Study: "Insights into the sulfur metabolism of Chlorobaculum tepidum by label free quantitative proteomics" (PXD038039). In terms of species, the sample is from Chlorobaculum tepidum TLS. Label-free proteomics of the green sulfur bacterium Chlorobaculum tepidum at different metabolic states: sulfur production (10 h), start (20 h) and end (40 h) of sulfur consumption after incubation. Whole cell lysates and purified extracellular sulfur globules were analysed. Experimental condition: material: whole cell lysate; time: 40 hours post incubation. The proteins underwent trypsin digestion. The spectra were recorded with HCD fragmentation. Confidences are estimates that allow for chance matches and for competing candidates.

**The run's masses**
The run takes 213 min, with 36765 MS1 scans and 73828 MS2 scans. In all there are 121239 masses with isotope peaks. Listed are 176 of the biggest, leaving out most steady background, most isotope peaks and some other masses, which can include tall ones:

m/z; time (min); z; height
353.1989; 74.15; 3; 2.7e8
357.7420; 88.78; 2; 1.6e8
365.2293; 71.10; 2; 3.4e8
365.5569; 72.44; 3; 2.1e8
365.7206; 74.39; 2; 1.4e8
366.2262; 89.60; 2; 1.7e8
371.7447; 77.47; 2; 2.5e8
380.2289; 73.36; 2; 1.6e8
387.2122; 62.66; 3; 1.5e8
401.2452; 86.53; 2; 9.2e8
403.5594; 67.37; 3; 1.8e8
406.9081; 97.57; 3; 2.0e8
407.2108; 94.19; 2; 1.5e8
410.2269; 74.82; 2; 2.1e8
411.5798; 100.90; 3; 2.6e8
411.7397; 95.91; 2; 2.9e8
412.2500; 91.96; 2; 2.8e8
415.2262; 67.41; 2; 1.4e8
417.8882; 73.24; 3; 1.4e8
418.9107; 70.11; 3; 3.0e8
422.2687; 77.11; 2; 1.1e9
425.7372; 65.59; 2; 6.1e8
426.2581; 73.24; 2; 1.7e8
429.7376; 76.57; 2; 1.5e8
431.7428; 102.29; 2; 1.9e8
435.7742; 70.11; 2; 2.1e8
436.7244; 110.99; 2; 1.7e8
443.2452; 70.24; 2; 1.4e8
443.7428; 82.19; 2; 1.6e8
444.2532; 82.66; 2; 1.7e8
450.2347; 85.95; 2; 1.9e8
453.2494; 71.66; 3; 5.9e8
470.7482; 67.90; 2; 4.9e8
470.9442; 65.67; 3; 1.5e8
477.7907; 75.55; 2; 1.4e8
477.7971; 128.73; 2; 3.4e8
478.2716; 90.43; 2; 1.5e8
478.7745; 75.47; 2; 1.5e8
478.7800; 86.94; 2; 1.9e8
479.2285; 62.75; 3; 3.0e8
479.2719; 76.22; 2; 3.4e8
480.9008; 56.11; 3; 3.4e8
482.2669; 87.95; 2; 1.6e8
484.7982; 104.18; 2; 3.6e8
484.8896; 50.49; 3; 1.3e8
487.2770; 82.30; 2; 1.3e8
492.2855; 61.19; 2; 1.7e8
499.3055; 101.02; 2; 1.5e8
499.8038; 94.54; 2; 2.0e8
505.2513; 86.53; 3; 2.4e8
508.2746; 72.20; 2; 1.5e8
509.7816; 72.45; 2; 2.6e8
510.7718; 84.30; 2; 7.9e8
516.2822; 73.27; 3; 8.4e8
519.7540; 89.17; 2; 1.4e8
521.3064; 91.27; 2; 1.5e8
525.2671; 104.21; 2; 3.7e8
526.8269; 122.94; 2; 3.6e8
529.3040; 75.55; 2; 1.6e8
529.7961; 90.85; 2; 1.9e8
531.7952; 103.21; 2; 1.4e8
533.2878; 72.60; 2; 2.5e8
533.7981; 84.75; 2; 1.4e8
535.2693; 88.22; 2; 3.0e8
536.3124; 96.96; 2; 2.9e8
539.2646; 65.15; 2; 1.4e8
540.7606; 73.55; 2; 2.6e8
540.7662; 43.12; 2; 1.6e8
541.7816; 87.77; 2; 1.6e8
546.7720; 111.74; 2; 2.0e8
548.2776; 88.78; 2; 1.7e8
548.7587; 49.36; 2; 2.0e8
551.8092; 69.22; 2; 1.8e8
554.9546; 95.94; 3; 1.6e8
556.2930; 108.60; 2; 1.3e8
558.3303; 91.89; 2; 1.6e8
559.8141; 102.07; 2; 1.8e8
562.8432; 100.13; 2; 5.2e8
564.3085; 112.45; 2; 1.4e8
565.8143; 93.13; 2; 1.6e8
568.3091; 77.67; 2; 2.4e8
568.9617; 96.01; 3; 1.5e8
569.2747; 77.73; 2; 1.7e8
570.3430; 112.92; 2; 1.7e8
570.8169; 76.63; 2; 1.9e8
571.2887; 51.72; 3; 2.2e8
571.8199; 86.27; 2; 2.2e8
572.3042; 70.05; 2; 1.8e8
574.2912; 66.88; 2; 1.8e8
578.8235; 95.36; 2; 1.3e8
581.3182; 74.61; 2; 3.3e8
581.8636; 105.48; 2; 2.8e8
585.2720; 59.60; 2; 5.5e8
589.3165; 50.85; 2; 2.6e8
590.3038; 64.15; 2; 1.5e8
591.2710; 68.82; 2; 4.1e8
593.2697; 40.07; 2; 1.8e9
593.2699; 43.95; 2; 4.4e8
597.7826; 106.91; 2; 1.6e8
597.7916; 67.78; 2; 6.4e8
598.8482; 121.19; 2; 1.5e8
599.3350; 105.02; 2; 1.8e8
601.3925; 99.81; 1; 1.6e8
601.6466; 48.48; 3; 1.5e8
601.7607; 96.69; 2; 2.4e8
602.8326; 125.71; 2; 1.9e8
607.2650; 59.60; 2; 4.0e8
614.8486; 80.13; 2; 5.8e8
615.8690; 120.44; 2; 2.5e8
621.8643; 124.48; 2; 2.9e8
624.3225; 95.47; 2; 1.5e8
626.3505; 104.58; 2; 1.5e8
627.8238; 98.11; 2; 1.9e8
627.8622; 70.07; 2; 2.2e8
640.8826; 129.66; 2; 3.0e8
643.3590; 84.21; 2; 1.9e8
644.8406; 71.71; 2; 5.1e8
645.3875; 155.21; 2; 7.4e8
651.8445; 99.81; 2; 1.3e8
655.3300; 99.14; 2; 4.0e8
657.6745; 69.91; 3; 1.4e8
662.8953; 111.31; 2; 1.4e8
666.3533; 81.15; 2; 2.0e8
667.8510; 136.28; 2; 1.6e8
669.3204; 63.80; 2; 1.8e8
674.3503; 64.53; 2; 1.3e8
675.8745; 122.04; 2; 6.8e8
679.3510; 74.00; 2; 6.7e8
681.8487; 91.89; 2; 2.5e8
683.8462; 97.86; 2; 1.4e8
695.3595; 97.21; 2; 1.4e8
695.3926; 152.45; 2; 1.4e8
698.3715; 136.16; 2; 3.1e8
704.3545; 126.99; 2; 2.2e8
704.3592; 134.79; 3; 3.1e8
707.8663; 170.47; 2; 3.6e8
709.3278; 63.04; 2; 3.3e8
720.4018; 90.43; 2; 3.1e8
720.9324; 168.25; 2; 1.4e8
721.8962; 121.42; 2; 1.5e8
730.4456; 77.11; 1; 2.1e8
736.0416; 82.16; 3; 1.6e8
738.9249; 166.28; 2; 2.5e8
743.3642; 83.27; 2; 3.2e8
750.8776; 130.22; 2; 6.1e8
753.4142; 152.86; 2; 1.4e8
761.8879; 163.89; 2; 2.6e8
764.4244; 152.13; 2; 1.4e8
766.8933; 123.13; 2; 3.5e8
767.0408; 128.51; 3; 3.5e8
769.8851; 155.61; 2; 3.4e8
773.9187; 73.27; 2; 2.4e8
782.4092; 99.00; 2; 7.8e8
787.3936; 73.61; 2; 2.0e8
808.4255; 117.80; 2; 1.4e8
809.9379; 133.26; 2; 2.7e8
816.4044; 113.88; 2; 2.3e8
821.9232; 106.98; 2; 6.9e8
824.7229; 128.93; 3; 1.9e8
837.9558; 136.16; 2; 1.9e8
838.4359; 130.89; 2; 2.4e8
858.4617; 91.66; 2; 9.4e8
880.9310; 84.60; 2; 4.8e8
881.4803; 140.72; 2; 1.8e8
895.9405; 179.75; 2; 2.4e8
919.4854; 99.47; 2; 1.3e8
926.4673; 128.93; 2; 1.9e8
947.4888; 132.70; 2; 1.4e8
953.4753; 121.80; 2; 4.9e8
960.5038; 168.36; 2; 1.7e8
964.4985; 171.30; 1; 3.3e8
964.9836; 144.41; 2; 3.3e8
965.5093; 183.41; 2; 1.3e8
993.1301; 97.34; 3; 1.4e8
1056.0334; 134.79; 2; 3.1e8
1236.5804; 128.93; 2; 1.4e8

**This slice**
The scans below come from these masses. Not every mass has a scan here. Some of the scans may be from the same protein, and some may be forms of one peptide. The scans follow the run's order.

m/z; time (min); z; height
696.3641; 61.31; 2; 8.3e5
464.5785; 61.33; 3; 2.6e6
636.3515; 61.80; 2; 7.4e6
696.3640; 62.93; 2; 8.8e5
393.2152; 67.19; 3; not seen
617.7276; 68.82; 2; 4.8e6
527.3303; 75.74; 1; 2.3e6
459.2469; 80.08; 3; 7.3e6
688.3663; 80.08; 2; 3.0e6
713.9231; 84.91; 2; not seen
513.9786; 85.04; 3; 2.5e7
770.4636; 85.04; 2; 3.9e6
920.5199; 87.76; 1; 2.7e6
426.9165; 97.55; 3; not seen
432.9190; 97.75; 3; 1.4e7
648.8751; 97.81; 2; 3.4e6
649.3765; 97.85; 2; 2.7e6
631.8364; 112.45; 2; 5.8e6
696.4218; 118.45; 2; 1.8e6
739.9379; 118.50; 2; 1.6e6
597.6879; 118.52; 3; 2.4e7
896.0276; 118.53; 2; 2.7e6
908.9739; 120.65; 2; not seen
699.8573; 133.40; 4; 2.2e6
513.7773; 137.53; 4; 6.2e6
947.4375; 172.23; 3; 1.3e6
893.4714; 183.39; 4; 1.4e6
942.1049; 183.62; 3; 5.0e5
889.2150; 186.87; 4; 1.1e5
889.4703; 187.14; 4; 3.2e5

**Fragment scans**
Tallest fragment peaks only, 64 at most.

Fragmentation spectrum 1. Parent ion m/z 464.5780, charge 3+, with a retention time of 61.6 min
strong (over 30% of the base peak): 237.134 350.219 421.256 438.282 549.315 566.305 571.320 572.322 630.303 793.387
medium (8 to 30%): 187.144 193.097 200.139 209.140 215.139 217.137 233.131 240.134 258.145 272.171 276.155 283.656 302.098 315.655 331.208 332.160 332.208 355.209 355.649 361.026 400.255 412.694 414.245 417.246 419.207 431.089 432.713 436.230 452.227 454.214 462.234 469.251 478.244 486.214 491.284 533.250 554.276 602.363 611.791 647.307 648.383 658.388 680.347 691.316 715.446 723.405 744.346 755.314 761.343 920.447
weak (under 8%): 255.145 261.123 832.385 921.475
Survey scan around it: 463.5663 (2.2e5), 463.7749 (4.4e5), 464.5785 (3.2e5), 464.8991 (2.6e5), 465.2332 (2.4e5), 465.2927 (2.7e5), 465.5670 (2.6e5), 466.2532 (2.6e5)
Best candidate: HVIAQVNPNM[+15.9949]PR - 0.99
Annotation: a2 = 209.140 | b2 = 237.134 | y2-NH3 = 255.145 | y2 = 272.171 | y5-CH4SO++ = 283.656 | y5++ = 315.655 | b3-H2O = 332.208 | b3 = 350.219 | y3-CH4SO = 355.209 | y3 = 419.207 | b4 = 421.256 | y4-CH4SO = 469.251 | y4 = 533.250 | b5 = 549.315 | y5-CH4SO = 566.305 | y5 = 630.303 | b6 = 648.383 | y6-CH4SO = 680.347 | y6 = 744.346

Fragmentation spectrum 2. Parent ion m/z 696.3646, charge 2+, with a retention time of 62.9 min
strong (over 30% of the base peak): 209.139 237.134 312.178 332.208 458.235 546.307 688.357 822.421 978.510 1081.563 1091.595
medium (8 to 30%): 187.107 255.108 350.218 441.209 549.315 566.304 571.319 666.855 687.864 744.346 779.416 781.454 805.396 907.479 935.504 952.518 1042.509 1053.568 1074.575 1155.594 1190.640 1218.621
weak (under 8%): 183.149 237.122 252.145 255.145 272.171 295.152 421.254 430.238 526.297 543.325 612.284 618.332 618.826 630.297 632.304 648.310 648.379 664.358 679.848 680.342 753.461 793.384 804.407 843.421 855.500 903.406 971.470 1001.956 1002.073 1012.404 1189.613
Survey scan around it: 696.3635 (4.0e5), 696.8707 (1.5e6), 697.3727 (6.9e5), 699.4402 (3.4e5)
Same neutral mass as scan 1, at another charge. The peaks in common include that scan's b2, b3, b4, b5, b6, y2, y5 and y6.
Best candidate: HVIAQVNPNM[+15.9949]PR - 0.99
Annotation: a2 = 209.139 | b2 = 237.134 | y2-NH3 = 255.145 | y2 = 272.171 | b3-H2O = 332.208 | b3 = 350.218 | b4 = 421.254 | b8++ = 430.238 | b5 = 549.315 | y5-CH4SO = 566.304 | y5 = 630.297 | b6 = 648.379 | y6-CH4SO = 680.342 | y6 = 744.346 | y7-CH4SO = 779.416 | y7 = 843.421 | y8-CH4SO = 907.479 | y8 = 971.470 | y9-CH4SO = 978.510 | y9 = 1042.509 | y10-CH4SO = 1091.595 | y10 = 1155.594

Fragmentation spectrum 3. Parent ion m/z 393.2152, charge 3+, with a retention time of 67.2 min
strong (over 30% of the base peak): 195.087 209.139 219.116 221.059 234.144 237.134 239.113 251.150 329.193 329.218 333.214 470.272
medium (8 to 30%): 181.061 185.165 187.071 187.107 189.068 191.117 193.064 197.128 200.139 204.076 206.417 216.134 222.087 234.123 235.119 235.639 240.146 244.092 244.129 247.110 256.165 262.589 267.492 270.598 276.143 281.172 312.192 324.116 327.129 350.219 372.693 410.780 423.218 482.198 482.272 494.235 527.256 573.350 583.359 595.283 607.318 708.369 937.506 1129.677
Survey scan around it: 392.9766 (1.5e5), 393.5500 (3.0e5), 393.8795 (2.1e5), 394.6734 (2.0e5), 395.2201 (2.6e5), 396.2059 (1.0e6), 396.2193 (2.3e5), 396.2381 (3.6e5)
Best candidate: THGEGLLHVSK - 0.99
Annotation: y2-H2O = 216.134 | y2 = 234.144 | y4++ = 235.639 | b2 = 239.113 | internal GEG = 244.092 | y3 = 333.214 | internal LHV = 350.219 | b8++ = 423.218 | y4 = 470.272 | b5 = 482.198 | y5 = 583.359 | b6 = 595.283 | b7 = 708.369

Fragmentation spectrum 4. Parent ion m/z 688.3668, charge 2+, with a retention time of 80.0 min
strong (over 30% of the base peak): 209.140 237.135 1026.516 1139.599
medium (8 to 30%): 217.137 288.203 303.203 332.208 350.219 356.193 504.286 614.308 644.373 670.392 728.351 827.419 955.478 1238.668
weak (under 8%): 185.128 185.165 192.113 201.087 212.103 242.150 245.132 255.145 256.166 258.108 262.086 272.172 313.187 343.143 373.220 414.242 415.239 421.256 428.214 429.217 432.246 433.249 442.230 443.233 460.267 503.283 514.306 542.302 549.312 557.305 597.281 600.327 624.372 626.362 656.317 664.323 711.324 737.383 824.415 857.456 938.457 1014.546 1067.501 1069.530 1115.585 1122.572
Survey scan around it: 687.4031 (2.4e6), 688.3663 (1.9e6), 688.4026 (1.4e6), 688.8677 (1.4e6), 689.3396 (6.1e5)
Compared with scan 1, this peptide measures about 15.99 Da lighter. Shared peaks include that scan's b2, b3, b4, b5 and y2. Shifted by that mass: that scan's y5 to 614.308, y6 to 728.351.
Best candidate: HVIAQVNPNMPR - 0.99
Annotation: internal IA = 185.128 | a2 = 209.140 | internal NP = 212.103 | b2 = 237.135 | y2-NH3 = 255.145 | y2 = 272.172 | internal IAQ = 313.187 | b3-H2O = 332.208 | internal PNM = 343.143 | b3 = 350.219 | b4 = 421.256 | b5 = 549.312 | y5-NH3 = 597.281 | y5 = 614.308 | y6-NH3 = 711.324 | y6 = 728.351 | y7 = 827.419 | y8-NH3 = 938.457 | y8 = 955.478 | y9 = 1026.516 | y10-NH3 = 1122.572 | y10 = 1139.599 | y11 = 1238.668

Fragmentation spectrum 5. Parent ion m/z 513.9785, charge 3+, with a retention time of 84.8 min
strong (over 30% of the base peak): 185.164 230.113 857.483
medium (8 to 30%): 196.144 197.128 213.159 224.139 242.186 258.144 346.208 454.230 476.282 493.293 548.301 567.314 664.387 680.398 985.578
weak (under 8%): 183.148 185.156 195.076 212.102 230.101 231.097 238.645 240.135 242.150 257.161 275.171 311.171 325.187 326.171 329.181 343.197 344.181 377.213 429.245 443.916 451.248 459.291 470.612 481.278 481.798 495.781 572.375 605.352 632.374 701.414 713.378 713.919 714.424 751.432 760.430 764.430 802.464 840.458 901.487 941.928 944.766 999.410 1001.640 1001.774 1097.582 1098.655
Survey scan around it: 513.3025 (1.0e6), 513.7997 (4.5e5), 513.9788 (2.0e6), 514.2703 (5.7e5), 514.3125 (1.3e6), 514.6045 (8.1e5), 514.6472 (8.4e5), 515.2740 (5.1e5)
Best candidate: IVTQLKPGAGVVTTR - 0.99
Annotation: a2 = 185.164 | internal TQ-H2O = 212.102 | b2 = 213.159 | internal TQ = 230.113 | y4++ = 238.645 | internal QL = 242.150 | internal LK = 242.186 | internal VTQ-H2O = 311.171 | internal TQL-H2O = 325.187 | internal VTQ = 329.181 | internal TQL = 343.197 | y3 = 377.213 | y9++ = 429.245 | y4 = 476.282 | internal PGAGVV = 481.278 | y10++ = 493.293 | y12-NH3++ = 605.352 | y6 = 632.374 | y13++ = 664.387 | y14++ = 713.919 | y14++ 13C = 714.424 | y8 = 760.430 | y9-NH3 = 840.458 | y9 = 857.483 | y10 = 985.578 | y11 = 1098.655

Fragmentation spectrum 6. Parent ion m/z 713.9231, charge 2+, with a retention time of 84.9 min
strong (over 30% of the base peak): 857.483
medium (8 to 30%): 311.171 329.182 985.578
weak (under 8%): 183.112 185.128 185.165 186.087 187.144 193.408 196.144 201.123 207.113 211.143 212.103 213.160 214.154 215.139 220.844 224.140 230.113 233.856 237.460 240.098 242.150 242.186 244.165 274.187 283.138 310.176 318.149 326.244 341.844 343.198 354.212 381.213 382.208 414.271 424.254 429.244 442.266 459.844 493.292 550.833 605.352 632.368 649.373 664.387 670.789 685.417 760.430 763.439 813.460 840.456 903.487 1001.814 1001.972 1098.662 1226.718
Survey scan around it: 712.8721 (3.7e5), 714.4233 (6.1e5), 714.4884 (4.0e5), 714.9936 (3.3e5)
Relative to scan 5, the neutral mass is about 113.08 Da lighter. Recurring here: scan 5's y6, y8, y9, y9++, y10, y10++, y11 and y13++.
Best candidate: VTQLKPGAGVVTTR - 0.99
Annotation: b2-H2O = 183.112 | internal GAG = 186.087 | b2 = 201.123 | internal TQ-H2O = 212.103 | internal QL-CO = 214.154 | internal TQ = 230.113 | internal QL = 242.150 | internal LK = 242.186 | internal PGAG = 283.138 | b3-H2O = 311.171 | b3 = 329.182 | internal TQL = 343.198 | b7-NH3++ = 354.212 | internal PGAGV = 382.208 | a4 = 414.271 | b4-H2O = 424.254 | y9++ = 429.244 | b4 = 442.266 | y10++ = 493.292 | y12-NH3++ = 605.352 | y6 = 632.368 | y13++ = 664.387 | y8 = 760.430 | y9-NH3 = 840.456 | y9 = 857.483 | y10 = 985.578 | y11 = 1098.662 | y12 = 1226.718

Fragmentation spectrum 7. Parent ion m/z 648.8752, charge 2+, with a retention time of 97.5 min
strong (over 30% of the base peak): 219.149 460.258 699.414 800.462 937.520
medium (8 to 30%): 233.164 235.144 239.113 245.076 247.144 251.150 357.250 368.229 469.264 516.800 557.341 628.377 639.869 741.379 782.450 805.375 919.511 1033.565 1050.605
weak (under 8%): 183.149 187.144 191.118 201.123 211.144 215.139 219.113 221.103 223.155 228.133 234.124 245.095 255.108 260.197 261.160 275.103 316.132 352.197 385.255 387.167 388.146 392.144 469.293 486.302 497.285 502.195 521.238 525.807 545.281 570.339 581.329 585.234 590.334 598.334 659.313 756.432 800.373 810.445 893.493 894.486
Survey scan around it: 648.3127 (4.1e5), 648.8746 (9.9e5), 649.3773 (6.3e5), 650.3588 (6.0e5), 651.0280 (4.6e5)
Best candidate: VFLHTAAATPLR - 0.99
Annotation: internal PL-CO = 183.149 | internal PL = 211.144 | a2 = 219.149 | internal HT-H2O = 221.103 | internal LH-CO = 223.155 | internal FL-CO = 233.164 | internal HT = 239.113 | b2 = 247.144 | internal LH = 251.150 | internal FL = 261.160 | internal LHT = 352.197 | y3-NH3 = 368.229 | y3 = 385.255 | y9-H2O++ = 460.258 | y9++ = 469.264 | a4 = 469.293 | y4 = 486.302 | b4 = 497.285 | y10-H2O++ = 516.800 | y10++ = 525.807 | y5 = 557.341 | a5 = 570.339 | y11-H2O++ = 590.334 | b5 = 598.334 | y6 = 628.377 | prec-H2O++ = 639.869 | y7 = 699.414 | y8-H2O = 782.450 | y8 = 800.462 | b9-H2O = 894.486 | y9-H2O = 919.511 | y9 = 937.520 | y10 = 1050.605

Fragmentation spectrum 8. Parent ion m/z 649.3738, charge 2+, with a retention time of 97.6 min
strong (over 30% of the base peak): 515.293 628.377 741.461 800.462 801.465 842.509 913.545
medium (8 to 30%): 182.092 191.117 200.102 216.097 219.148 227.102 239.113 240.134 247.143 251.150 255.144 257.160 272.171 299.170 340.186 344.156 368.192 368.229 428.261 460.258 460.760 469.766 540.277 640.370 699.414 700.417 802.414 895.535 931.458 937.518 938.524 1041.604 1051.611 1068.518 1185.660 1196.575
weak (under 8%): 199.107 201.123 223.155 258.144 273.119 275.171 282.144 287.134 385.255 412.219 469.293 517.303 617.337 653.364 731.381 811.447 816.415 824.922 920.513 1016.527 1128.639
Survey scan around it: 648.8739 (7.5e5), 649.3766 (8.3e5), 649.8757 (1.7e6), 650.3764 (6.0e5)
Best candidate: VFLHTAAATPLR at M+1 - 0.98
Annotation: a2 = 219.148 | b2 = 247.143 | y3-NH3 = 368.229 | y3 = 385.255 | y9-H2O++ = 460.258 | y9-H2O++ 13C = 460.760 | y6 = 628.377 | y7 = 699.414 | y7 13C = 700.417 | y8 = 800.462 | y8 13C = 801.465 | b8 = 811.447 | y9 = 937.518 | y9 13C = 938.524

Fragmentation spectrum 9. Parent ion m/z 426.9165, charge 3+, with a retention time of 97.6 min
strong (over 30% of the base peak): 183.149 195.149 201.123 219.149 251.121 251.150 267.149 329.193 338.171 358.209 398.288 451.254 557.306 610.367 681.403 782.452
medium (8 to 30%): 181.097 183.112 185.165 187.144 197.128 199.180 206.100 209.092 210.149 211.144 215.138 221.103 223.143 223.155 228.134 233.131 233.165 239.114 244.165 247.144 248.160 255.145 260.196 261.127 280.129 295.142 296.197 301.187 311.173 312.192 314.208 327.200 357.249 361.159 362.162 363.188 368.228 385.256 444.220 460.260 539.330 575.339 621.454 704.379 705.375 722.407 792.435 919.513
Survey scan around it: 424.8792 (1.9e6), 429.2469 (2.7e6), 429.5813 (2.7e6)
Against scan 7, this peptide measures about 18.01 Da lighter. Shared peaks include that scan's b2 and y3. Moved by the same mass: scan 7's y5 to 539.330, y6 to 610.367, y7 to 681.403, y8 to 782.452, y9 to 919.513.
Best candidate: VFLHTAAAT[-18.0106]PLR - 0.85
Annotation: a2 = 219.149 | b2 = 247.144 | y3-NH3 = 368.228 | y3 = 385.256 | y9-H2O++ = 451.254 | y9++ = 460.260 | y5 = 539.330 | y6 = 610.367 | y7 = 681.403 | y8 = 782.452 | y9 = 919.513

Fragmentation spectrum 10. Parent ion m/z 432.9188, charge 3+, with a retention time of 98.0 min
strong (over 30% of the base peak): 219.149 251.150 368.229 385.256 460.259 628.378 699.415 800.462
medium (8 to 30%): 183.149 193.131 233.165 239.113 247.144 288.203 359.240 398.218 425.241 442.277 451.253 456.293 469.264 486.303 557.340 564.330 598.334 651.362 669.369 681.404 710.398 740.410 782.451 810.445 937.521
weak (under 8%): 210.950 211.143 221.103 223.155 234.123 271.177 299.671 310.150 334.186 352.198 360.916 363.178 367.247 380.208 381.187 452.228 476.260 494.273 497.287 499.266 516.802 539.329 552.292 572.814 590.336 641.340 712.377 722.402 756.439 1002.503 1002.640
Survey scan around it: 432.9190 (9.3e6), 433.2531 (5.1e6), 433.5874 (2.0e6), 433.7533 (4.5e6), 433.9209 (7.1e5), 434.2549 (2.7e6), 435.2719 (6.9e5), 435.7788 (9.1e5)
The same neutral mass as scan 7, at another charge. The peaks in common include that scan's y3, y4, y5, y6, y7, y8, y9 and y9++.
Best candidate: VFLHTAAATPLR - 0.99
Annotation: internal PL-CO = 183.149 | y3++ = 193.131 | internal PL = 211.143 | a2 = 219.149 | internal HT-H2O = 221.103 | internal LH-CO = 223.155 | internal HT = 239.113 | b2 = 247.144 | internal LH = 251.150 | y2-NH3 = 271.177 | y2 = 288.203 | b5++ = 299.671 | internal HTA = 310.150 | internal LHT-H2O = 334.186 | internal LHT = 352.198 | y3-H2O = 367.247 | y3-NH3 = 368.229 | internal HTAA = 381.187 | y3 = 385.256 | internal FLH = 398.218 | y9-H2O++ = 460.259 | y9++ = 469.264 | y4 = 486.303 | b4 = 497.287 | internal FLHT = 499.266 | y10-H2O++ = 516.802 | y5-H2O = 539.329 | y5 = 557.340 | y11-H2O++ = 590.336 | b5 = 598.334 | y6 = 628.378 | b6-H2O = 651.362 | b6 = 669.369 | y7-H2O = 681.404 | y7 = 699.415 | b7-H2O = 722.402 | b7 = 740.410 | y8-H2O = 782.451 | y8 = 800.462 | y9 = 937.521

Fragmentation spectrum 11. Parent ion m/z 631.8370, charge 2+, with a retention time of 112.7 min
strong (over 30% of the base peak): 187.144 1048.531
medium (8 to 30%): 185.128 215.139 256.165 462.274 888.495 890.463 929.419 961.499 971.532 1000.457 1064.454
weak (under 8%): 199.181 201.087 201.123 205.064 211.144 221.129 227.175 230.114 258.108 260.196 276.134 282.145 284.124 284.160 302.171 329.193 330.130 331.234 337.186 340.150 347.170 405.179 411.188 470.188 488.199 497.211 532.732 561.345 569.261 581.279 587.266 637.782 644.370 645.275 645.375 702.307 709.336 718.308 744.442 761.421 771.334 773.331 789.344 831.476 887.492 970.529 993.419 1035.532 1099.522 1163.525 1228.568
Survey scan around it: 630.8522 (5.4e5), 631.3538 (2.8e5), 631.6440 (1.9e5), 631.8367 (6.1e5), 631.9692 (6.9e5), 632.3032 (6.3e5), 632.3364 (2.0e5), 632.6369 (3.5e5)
Best candidate: TISAEEAVMAIK - 0.99
Annotation: a2 = 187.144 | internal AE = 201.087 | internal IS = 201.123 | b2 = 215.139 | y2 = 260.196 | b3-H2O = 284.160 | b3 = 302.171 | internal AEE = 330.130 | y3 = 331.234 | y4 = 462.274 | y5 = 561.345 | y7 = 761.421 | y8 = 890.463 | y9 = 961.499 | y10 = 1048.531
Probably co-isolated: ALAAFQEVAGYQHDM[+15.9949]AR (3+, m/z 631.97): b2 = 185.128 | b3 = 256.165 | y5 = 645.275 | y6 = 773.331 | y8 = 993.419 | y9 = 1064.454 | y10 = 1163.525

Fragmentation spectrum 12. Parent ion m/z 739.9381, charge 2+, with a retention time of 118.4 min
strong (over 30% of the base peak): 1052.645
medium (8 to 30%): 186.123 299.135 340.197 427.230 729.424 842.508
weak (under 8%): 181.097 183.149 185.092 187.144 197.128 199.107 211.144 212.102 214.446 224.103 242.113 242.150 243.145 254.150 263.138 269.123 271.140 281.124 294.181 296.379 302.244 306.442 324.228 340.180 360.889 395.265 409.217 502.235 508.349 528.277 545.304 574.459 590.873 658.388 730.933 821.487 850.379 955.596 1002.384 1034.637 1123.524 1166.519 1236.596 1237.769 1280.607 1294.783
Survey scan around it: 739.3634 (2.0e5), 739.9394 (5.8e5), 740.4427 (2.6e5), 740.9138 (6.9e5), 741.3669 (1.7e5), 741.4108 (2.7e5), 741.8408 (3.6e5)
Best candidate: SPGGKPIIALPATTR - 0.99
Annotation: internal PI-CO = 183.149 | b2 = 185.092 | internal GK = 186.123 | internal PI = 211.144 | internal PGG = 212.102 | b3-H2O = 224.103 | b3 = 242.113 | internal GGK = 243.145 | a4 = 271.140 | b4-H2O = 281.124 | b4 = 299.135 | internal PII = 324.228 | internal PGGK = 340.197 | internal PIIA = 395.265 | b5-H2O = 409.217 | b5 = 427.230 | internal PIIAL = 508.349 | y5-NH3 = 528.277 | y5 = 545.304 | y11++ = 590.873 | y6 = 658.388 | y7 = 729.424 | prec-H2O++ = 730.933 | b9 = 821.487 | y8 = 842.508 | y9 = 955.596 | y10-H2O = 1034.637 | y10 = 1052.645 | y12 = 1237.769 | y13 = 1294.783

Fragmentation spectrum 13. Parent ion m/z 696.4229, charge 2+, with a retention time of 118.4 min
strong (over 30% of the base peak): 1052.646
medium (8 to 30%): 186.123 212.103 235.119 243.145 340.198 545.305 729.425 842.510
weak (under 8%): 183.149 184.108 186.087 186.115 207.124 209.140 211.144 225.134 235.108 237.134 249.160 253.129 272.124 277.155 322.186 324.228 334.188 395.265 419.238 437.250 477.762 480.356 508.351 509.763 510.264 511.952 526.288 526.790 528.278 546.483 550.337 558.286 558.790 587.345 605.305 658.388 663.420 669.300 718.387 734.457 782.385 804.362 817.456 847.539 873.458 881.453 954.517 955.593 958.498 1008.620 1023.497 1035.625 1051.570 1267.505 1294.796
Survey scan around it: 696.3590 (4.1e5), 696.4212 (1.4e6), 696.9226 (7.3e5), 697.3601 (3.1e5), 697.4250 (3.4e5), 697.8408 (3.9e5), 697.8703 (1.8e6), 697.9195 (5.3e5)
Compared with scan 12, the neutral mass is about 87.03 Da lighter. The peaks in common include that scan's y5, y6, y7, y8, y9 and y10. Shifted by that mass: that scan's b4 to 212.103 (b3 here), b5 to 340.198 (b4 here), b9 to 734.457 (b8 here).
Best candidate: PGGKPIIALPATTR - 0.99
Annotation: internal PI-CO = 183.149 | a3 = 184.108 | internal GK = 186.123 | internal PI = 211.144 | b3 = 212.103 | internal GGK = 243.145 | b4-H2O = 322.186 | internal PII = 324.228 | b4 = 340.198 | internal PIIA = 395.265 | b5-H2O = 419.238 | b5 = 437.250 | internal PIIAL = 508.351 | y5-NH3 = 528.278 | y5 = 545.305 | b6 = 550.337 | y6 = 658.388 | b7 = 663.420 | y7 = 729.425 | b8 = 734.457 | y8 = 842.510 | b9 = 847.539 | y9 = 955.593 | y10-NH3 = 1035.625 | y10 = 1052.646

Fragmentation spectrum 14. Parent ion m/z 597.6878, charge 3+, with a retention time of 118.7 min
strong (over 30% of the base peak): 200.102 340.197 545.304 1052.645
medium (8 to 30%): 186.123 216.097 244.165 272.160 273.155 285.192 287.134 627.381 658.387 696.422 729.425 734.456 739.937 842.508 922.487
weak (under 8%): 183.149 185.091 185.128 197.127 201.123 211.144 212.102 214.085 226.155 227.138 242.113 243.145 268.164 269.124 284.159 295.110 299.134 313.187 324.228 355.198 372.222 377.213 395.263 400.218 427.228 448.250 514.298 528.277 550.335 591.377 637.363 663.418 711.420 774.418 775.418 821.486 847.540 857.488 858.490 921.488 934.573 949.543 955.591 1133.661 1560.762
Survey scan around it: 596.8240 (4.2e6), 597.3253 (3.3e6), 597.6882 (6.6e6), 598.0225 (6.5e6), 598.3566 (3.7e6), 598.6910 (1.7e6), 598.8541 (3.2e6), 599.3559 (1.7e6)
Compared with scan 12, the neutral mass is about 312.18 Da heavier. The two peak together, so the shorter may have broken off the longer in the ion source. The peaks in common include scan 12's y5, y6, y7, y8, y9 and y10. Moved by the same mass: that scan's b9 to 1133.661 (b13 here).
Best candidate: GAALSPGGKPIIALPATTR - 0.99
Annotation: internal PI-CO = 183.149 | internal SP = 185.091 | internal AL = 185.128 | internal GK = 186.123 | b3 = 200.102 | internal LS = 201.123 | internal PI = 211.144 | internal PGG = 212.102 | internal KP = 226.155 | internal SPG = 242.113 | internal GGK = 243.145 | y5++ = 273.155 | a4 = 285.192 | internal SPGG = 299.134 | b4 = 313.187 | internal PII = 324.228 | internal PGGK = 340.197 | internal LSPG = 355.198 | a5 = 372.222 | y3 = 377.213 | internal PIIA = 395.263 | b5 = 400.218 | y4 = 448.250 | y5-NH3 = 528.277 | y5 = 545.304 | internal PGGKPI = 550.335 | y6 = 658.387 | y14++ = 696.422 | y7-H2O = 711.420 | y7 = 729.425 | y15++ = 739.937 | y8 = 842.508 | b11 = 949.543 | y9 = 955.591 | y10 = 1052.645 | b13 = 1133.661
Probably co-isolated: TGIFM[+15.9949]IGGGVPK (2+, m/z 596.82): y2 = 244.165 | b3 = 272.160 | y6 = 514.298 | y7 = 627.381 | y8 = 774.418 | y9 = 921.488

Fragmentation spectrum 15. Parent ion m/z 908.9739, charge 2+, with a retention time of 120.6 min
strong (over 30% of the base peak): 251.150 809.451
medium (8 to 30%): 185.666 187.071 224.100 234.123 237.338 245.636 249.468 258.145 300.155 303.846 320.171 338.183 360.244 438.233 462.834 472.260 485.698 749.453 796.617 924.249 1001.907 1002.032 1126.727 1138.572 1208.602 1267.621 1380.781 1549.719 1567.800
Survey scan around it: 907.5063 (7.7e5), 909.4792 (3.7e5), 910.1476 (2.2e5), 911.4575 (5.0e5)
Best candidate: IHSLVEVDDPLPETPR - 0.90
Annotation: b2 = 251.150 | b3-H2O = 320.171 | b3 = 338.183 | b8-H2O++ = 438.233 | y7 = 809.451 | y10 = 1138.572 | y11 = 1267.621

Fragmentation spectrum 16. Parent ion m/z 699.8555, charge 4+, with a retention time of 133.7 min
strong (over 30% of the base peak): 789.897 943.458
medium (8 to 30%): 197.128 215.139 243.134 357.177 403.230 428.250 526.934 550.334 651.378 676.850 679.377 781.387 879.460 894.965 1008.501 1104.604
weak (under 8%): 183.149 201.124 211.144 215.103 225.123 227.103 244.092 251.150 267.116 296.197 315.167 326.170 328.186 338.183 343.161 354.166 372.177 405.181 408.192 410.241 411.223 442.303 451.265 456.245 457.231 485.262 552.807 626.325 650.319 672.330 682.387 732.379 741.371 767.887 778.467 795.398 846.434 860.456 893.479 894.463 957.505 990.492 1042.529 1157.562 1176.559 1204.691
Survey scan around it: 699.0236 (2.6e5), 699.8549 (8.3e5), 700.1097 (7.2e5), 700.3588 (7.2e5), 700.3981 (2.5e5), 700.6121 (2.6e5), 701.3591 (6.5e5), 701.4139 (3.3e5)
Best candidate: IHSLVEVDDPLPETPRHELTDVER - 0.90
Annotation: internal PL-CO = 183.149 | internal LT-H2O = 197.128 | internal SL = 201.124 | internal PL = 211.144 | internal VD = 215.103 | internal LT = 215.139 | internal EL-H2O = 225.123 | internal PE = 227.103 | internal EL = 243.134 | b2 = 251.150 | internal DPL = 326.170 | internal VEV = 328.186 | b3 = 338.183 | y3 = 403.230 | b4 = 451.265 | y13+++ = 526.934 | b5 = 550.334 | y10++ = 626.325 | a6 = 651.378 | y11++ = 676.850 | b6 = 679.377 | y12++ = 741.371 | y13-NH3++ = 781.387 | y13++ = 789.897 | y14++ = 846.434 | b8 = 893.479 | y15++ = 894.965 | b9-H2O = 990.492 | b9 = 1008.501

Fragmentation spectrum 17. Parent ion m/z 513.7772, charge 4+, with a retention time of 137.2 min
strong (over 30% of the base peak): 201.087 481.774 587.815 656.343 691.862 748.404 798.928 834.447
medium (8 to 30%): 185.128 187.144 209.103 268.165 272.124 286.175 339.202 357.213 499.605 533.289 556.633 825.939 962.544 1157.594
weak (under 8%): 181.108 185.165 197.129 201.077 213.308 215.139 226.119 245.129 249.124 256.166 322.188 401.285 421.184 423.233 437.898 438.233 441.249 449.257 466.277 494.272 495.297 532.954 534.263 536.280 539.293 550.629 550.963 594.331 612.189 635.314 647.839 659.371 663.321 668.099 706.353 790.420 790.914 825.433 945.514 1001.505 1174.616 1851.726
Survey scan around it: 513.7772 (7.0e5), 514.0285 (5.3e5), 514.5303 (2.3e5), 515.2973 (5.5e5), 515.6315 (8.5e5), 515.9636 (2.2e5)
Best candidate: AEALATIAHPDFREEILR - 0.99
Annotation: internal AH-CO = 181.108 | internal AL = 185.128 | internal TI-CO = 187.144 | internal TI-H2O = 197.129 | b2 = 201.087 | internal AH = 209.103 | internal TI = 215.139 | internal ALA = 256.166 | internal LAT-H2O = 268.165 | b3 = 272.124 | internal LAT = 286.175 | internal IAH = 322.188 | internal ALAT = 357.213 | y3 = 401.285 | internal AHPD = 421.184 | internal TIAH = 423.233 | y10+++ = 437.898 | b5-H2O = 438.233 | y7++ = 481.774 | y13+++ = 532.954 | y13+++ 13C = 533.289 | y8++ = 539.293 | y14+++ = 556.633 | y9++ = 587.815 | y15+++ = 594.331 | y10++ = 656.343 | y5 = 659.371 | y11++ = 691.862 | y12++ = 748.404 | y13-NH3++ = 790.420 | y13++ = 798.928 | y14-H2O++ = 825.433 | y14-NH3++ = 825.939 | y14++ = 834.447 | y7-NH3 = 945.514 | y7 = 962.544 | y9-NH3 = 1157.594 | y9 = 1174.616

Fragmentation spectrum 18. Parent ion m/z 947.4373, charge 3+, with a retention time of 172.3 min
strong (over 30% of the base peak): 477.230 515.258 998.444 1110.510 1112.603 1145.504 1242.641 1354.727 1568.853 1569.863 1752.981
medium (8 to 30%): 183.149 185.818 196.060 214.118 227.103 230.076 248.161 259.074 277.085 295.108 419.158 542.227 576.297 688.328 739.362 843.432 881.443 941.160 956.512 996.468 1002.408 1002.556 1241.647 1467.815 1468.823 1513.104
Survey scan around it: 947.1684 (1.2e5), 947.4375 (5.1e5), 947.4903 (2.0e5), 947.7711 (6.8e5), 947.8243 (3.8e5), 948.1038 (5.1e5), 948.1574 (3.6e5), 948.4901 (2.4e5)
Best candidate: KLYDFVDDNPLVEM[+15.9949]FGSDYVNDTK - 0.90
Annotation: y2 = 248.161 | y4 = 477.230 | y5 = 576.297 | y6 = 739.362 | b7 = 881.443 | b8 = 996.468 | y9 = 998.444 | b9 = 1110.510 | y10 = 1145.504
Probably co-isolated: AAAEM[+15.9949]AAGNDAVAITLLEGVLAKEPENR (3+, m/z 947.49): b3 = 214.118 | y4 = 515.258 | y7 = 843.432 | y8 = 956.512 | y10 = 1112.603 | y11 = 1241.647 | y12 = 1354.727 | y13 = 1467.815 | y16 = 1752.981

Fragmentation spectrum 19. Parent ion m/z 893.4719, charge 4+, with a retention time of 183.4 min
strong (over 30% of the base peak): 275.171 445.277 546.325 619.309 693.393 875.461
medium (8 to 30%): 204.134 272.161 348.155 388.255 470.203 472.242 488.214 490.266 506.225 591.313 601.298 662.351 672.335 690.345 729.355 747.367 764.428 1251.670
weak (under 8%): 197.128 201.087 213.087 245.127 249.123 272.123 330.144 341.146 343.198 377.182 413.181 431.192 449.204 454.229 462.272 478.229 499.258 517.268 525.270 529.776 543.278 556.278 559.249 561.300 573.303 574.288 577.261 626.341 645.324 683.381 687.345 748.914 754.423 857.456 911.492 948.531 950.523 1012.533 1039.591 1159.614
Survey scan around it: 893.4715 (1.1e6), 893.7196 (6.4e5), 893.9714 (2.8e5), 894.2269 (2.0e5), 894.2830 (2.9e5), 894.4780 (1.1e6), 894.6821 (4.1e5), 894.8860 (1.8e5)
Best candidate: QIGQHIASIVEDGATLQM[+15.9949]GIGAIPDATLAALTNHK - 0.60
Annotation: y4 = 499.258 | y12++ = 626.341 | y6 = 683.381 | y7 = 754.423 | b9 = 948.531 | y10 = 1039.591 | b11-NH3 = 1159.614 | y12 = 1251.670

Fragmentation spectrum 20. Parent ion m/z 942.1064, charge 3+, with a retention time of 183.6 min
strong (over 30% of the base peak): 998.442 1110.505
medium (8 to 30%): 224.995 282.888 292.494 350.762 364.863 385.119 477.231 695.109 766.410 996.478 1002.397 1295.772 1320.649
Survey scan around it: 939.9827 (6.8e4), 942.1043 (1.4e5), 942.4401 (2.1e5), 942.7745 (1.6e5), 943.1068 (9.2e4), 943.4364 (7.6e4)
Relative to scan 18, the neutral mass is about 15.99 Da lighter. The peaks in common include scan 18's b8, b9, y4 and y9.
Best candidate: KLYDFVDDNPLVEMFGSDYVNDTK - 0.90
Annotation: y4 = 477.231 | b6 = 766.410 | b8 = 996.478 | y9 = 998.442 | b9 = 1110.505 | b11 = 1320.649

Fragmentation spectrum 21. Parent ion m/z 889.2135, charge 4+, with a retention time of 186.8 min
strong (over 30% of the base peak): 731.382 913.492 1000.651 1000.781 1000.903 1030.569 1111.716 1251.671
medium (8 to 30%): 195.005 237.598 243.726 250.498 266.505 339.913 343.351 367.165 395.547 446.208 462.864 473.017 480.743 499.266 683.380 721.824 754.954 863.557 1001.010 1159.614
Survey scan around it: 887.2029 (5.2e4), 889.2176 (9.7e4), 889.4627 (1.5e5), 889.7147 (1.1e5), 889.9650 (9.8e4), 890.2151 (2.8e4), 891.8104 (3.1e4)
Best candidate: [-17.0265]-QIGQHIASIVEDGATLQM[+15.9949]GIGAIPDATLAALTNHK - 0.60
Annotation: internal LQM[+15.9949]G = 446.208 | y4 = 499.266 | y6 = 683.380 | b7 = 731.382 | b9-H2O = 913.492 | b10 = 1030.569 | b11 = 1159.614 | y12 = 1251.671

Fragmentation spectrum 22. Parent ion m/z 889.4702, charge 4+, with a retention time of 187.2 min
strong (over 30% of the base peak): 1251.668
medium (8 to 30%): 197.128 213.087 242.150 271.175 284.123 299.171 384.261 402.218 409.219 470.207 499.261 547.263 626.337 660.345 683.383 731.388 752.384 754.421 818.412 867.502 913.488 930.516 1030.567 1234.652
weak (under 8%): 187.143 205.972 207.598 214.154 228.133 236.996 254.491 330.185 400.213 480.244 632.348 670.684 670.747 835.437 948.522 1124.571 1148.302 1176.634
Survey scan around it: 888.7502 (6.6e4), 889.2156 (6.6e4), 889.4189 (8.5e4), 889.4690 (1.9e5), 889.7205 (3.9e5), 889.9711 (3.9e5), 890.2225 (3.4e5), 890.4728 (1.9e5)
Best candidate: QIGQHIASIVEDGATLQMGIGAIPDATLAALTNHK - 0.90
Annotation: internal PD = 213.087 | a2 = 214.154 | internal GIG = 228.133 | b2 = 242.150 | a3 = 271.175 | internal PDA = 284.123 | b3 = 299.171 | b6-H2O++ = 330.185 | b4-H2O = 409.219 | y4 = 499.261 | b5-NH3 = 547.263 | y12++ = 626.337 | b6-NH3 = 660.345 | y6 = 683.383 | b7-NH3 = 731.388 | y7 = 754.421 | b8-NH3 = 818.412 | b8 = 835.437 | y8 = 867.502 | b9-H2O = 930.516 | b9 = 948.522 | b10-NH3 = 1030.567 | b11 = 1176.634 | y12 = 1251.668

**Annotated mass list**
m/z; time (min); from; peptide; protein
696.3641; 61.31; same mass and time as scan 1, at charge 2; HVIAQVNPNM[+15.9949]PR; cat2
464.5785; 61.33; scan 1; HVIAQVNPNM[+15.9949]PR; cat2
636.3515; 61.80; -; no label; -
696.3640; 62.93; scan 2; HVIAQVNPNM[+15.9949]PR; cat2
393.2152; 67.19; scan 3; THGEGLLHVSK; cat2
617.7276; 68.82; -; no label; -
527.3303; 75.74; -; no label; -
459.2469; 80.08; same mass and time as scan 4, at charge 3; HVIAQVNPNMPR; cat2
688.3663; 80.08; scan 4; HVIAQVNPNMPR; cat2
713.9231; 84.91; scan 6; VTQLKPGAGVVTTR; cat2
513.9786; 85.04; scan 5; IVTQLKPGAGVVTTR; cat2
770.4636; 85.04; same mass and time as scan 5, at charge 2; IVTQLKPGAGVVTTR; cat2
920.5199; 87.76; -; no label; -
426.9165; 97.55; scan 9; VFLHTAAAT[-18.0106]PLR; cat2
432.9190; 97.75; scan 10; VFLHTAAATPLR; cat2
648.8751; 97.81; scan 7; VFLHTAAATPLR; cat2
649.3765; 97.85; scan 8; VFLHTAAATPLR at M+1; cat2
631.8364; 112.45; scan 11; TISAEEAVMAIK; cat2
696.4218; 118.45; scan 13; PGGKPIIALPATTR; cat2
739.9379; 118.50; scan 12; SPGGKPIIALPATTR; cat2
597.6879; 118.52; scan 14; GAALSPGGKPIIALPATTR; cat2
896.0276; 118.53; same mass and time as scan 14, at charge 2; GAALSPGGKPIIALPATTR; cat2
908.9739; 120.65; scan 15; IHSLVEVDDPLPETPR; cat2
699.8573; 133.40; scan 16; IHSLVEVDDPLPETPRHELTDVER; cat2
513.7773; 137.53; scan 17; AEALATIAHPDFREEILR; cat2
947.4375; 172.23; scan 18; KLYDFVDDNPLVEM[+15.9949]FGSDYVNDTK; cat2
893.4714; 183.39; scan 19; QIGQHIASIVEDGATLQM[+15.9949]GIGAIPDATLAALTNHK (uncertain); cat2, if the peptide is right
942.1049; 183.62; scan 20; KLYDFVDDNPLVEMFGSDYVNDTK; cat2
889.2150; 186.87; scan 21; [-17.0265]-QIGQHIASIVEDGATLQM[+15.9949]GIGAIPDATLAALTNHK (uncertain); cat2, if the peptide is right
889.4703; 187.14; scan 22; QIGQHIASIVEDGATLQMGIGAIPDATLAALTNHK; cat2

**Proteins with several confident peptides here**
- Scans 1, 2, 3, 4, 5, 6, 7, 8, 9, 10, 11, 12, 13, 14, 15, 16, 17, 18, 20 and 22: 14 peptides of 4-hydroxybutyrate coenzyme A transferase (cat2, Q8KGD9). These scans cover residues 5-16, 21-32, 144-225, 269-292, 337-355, 361-375 and 399-416 of its 431 residues. Scans 19 and 21 may belong here too.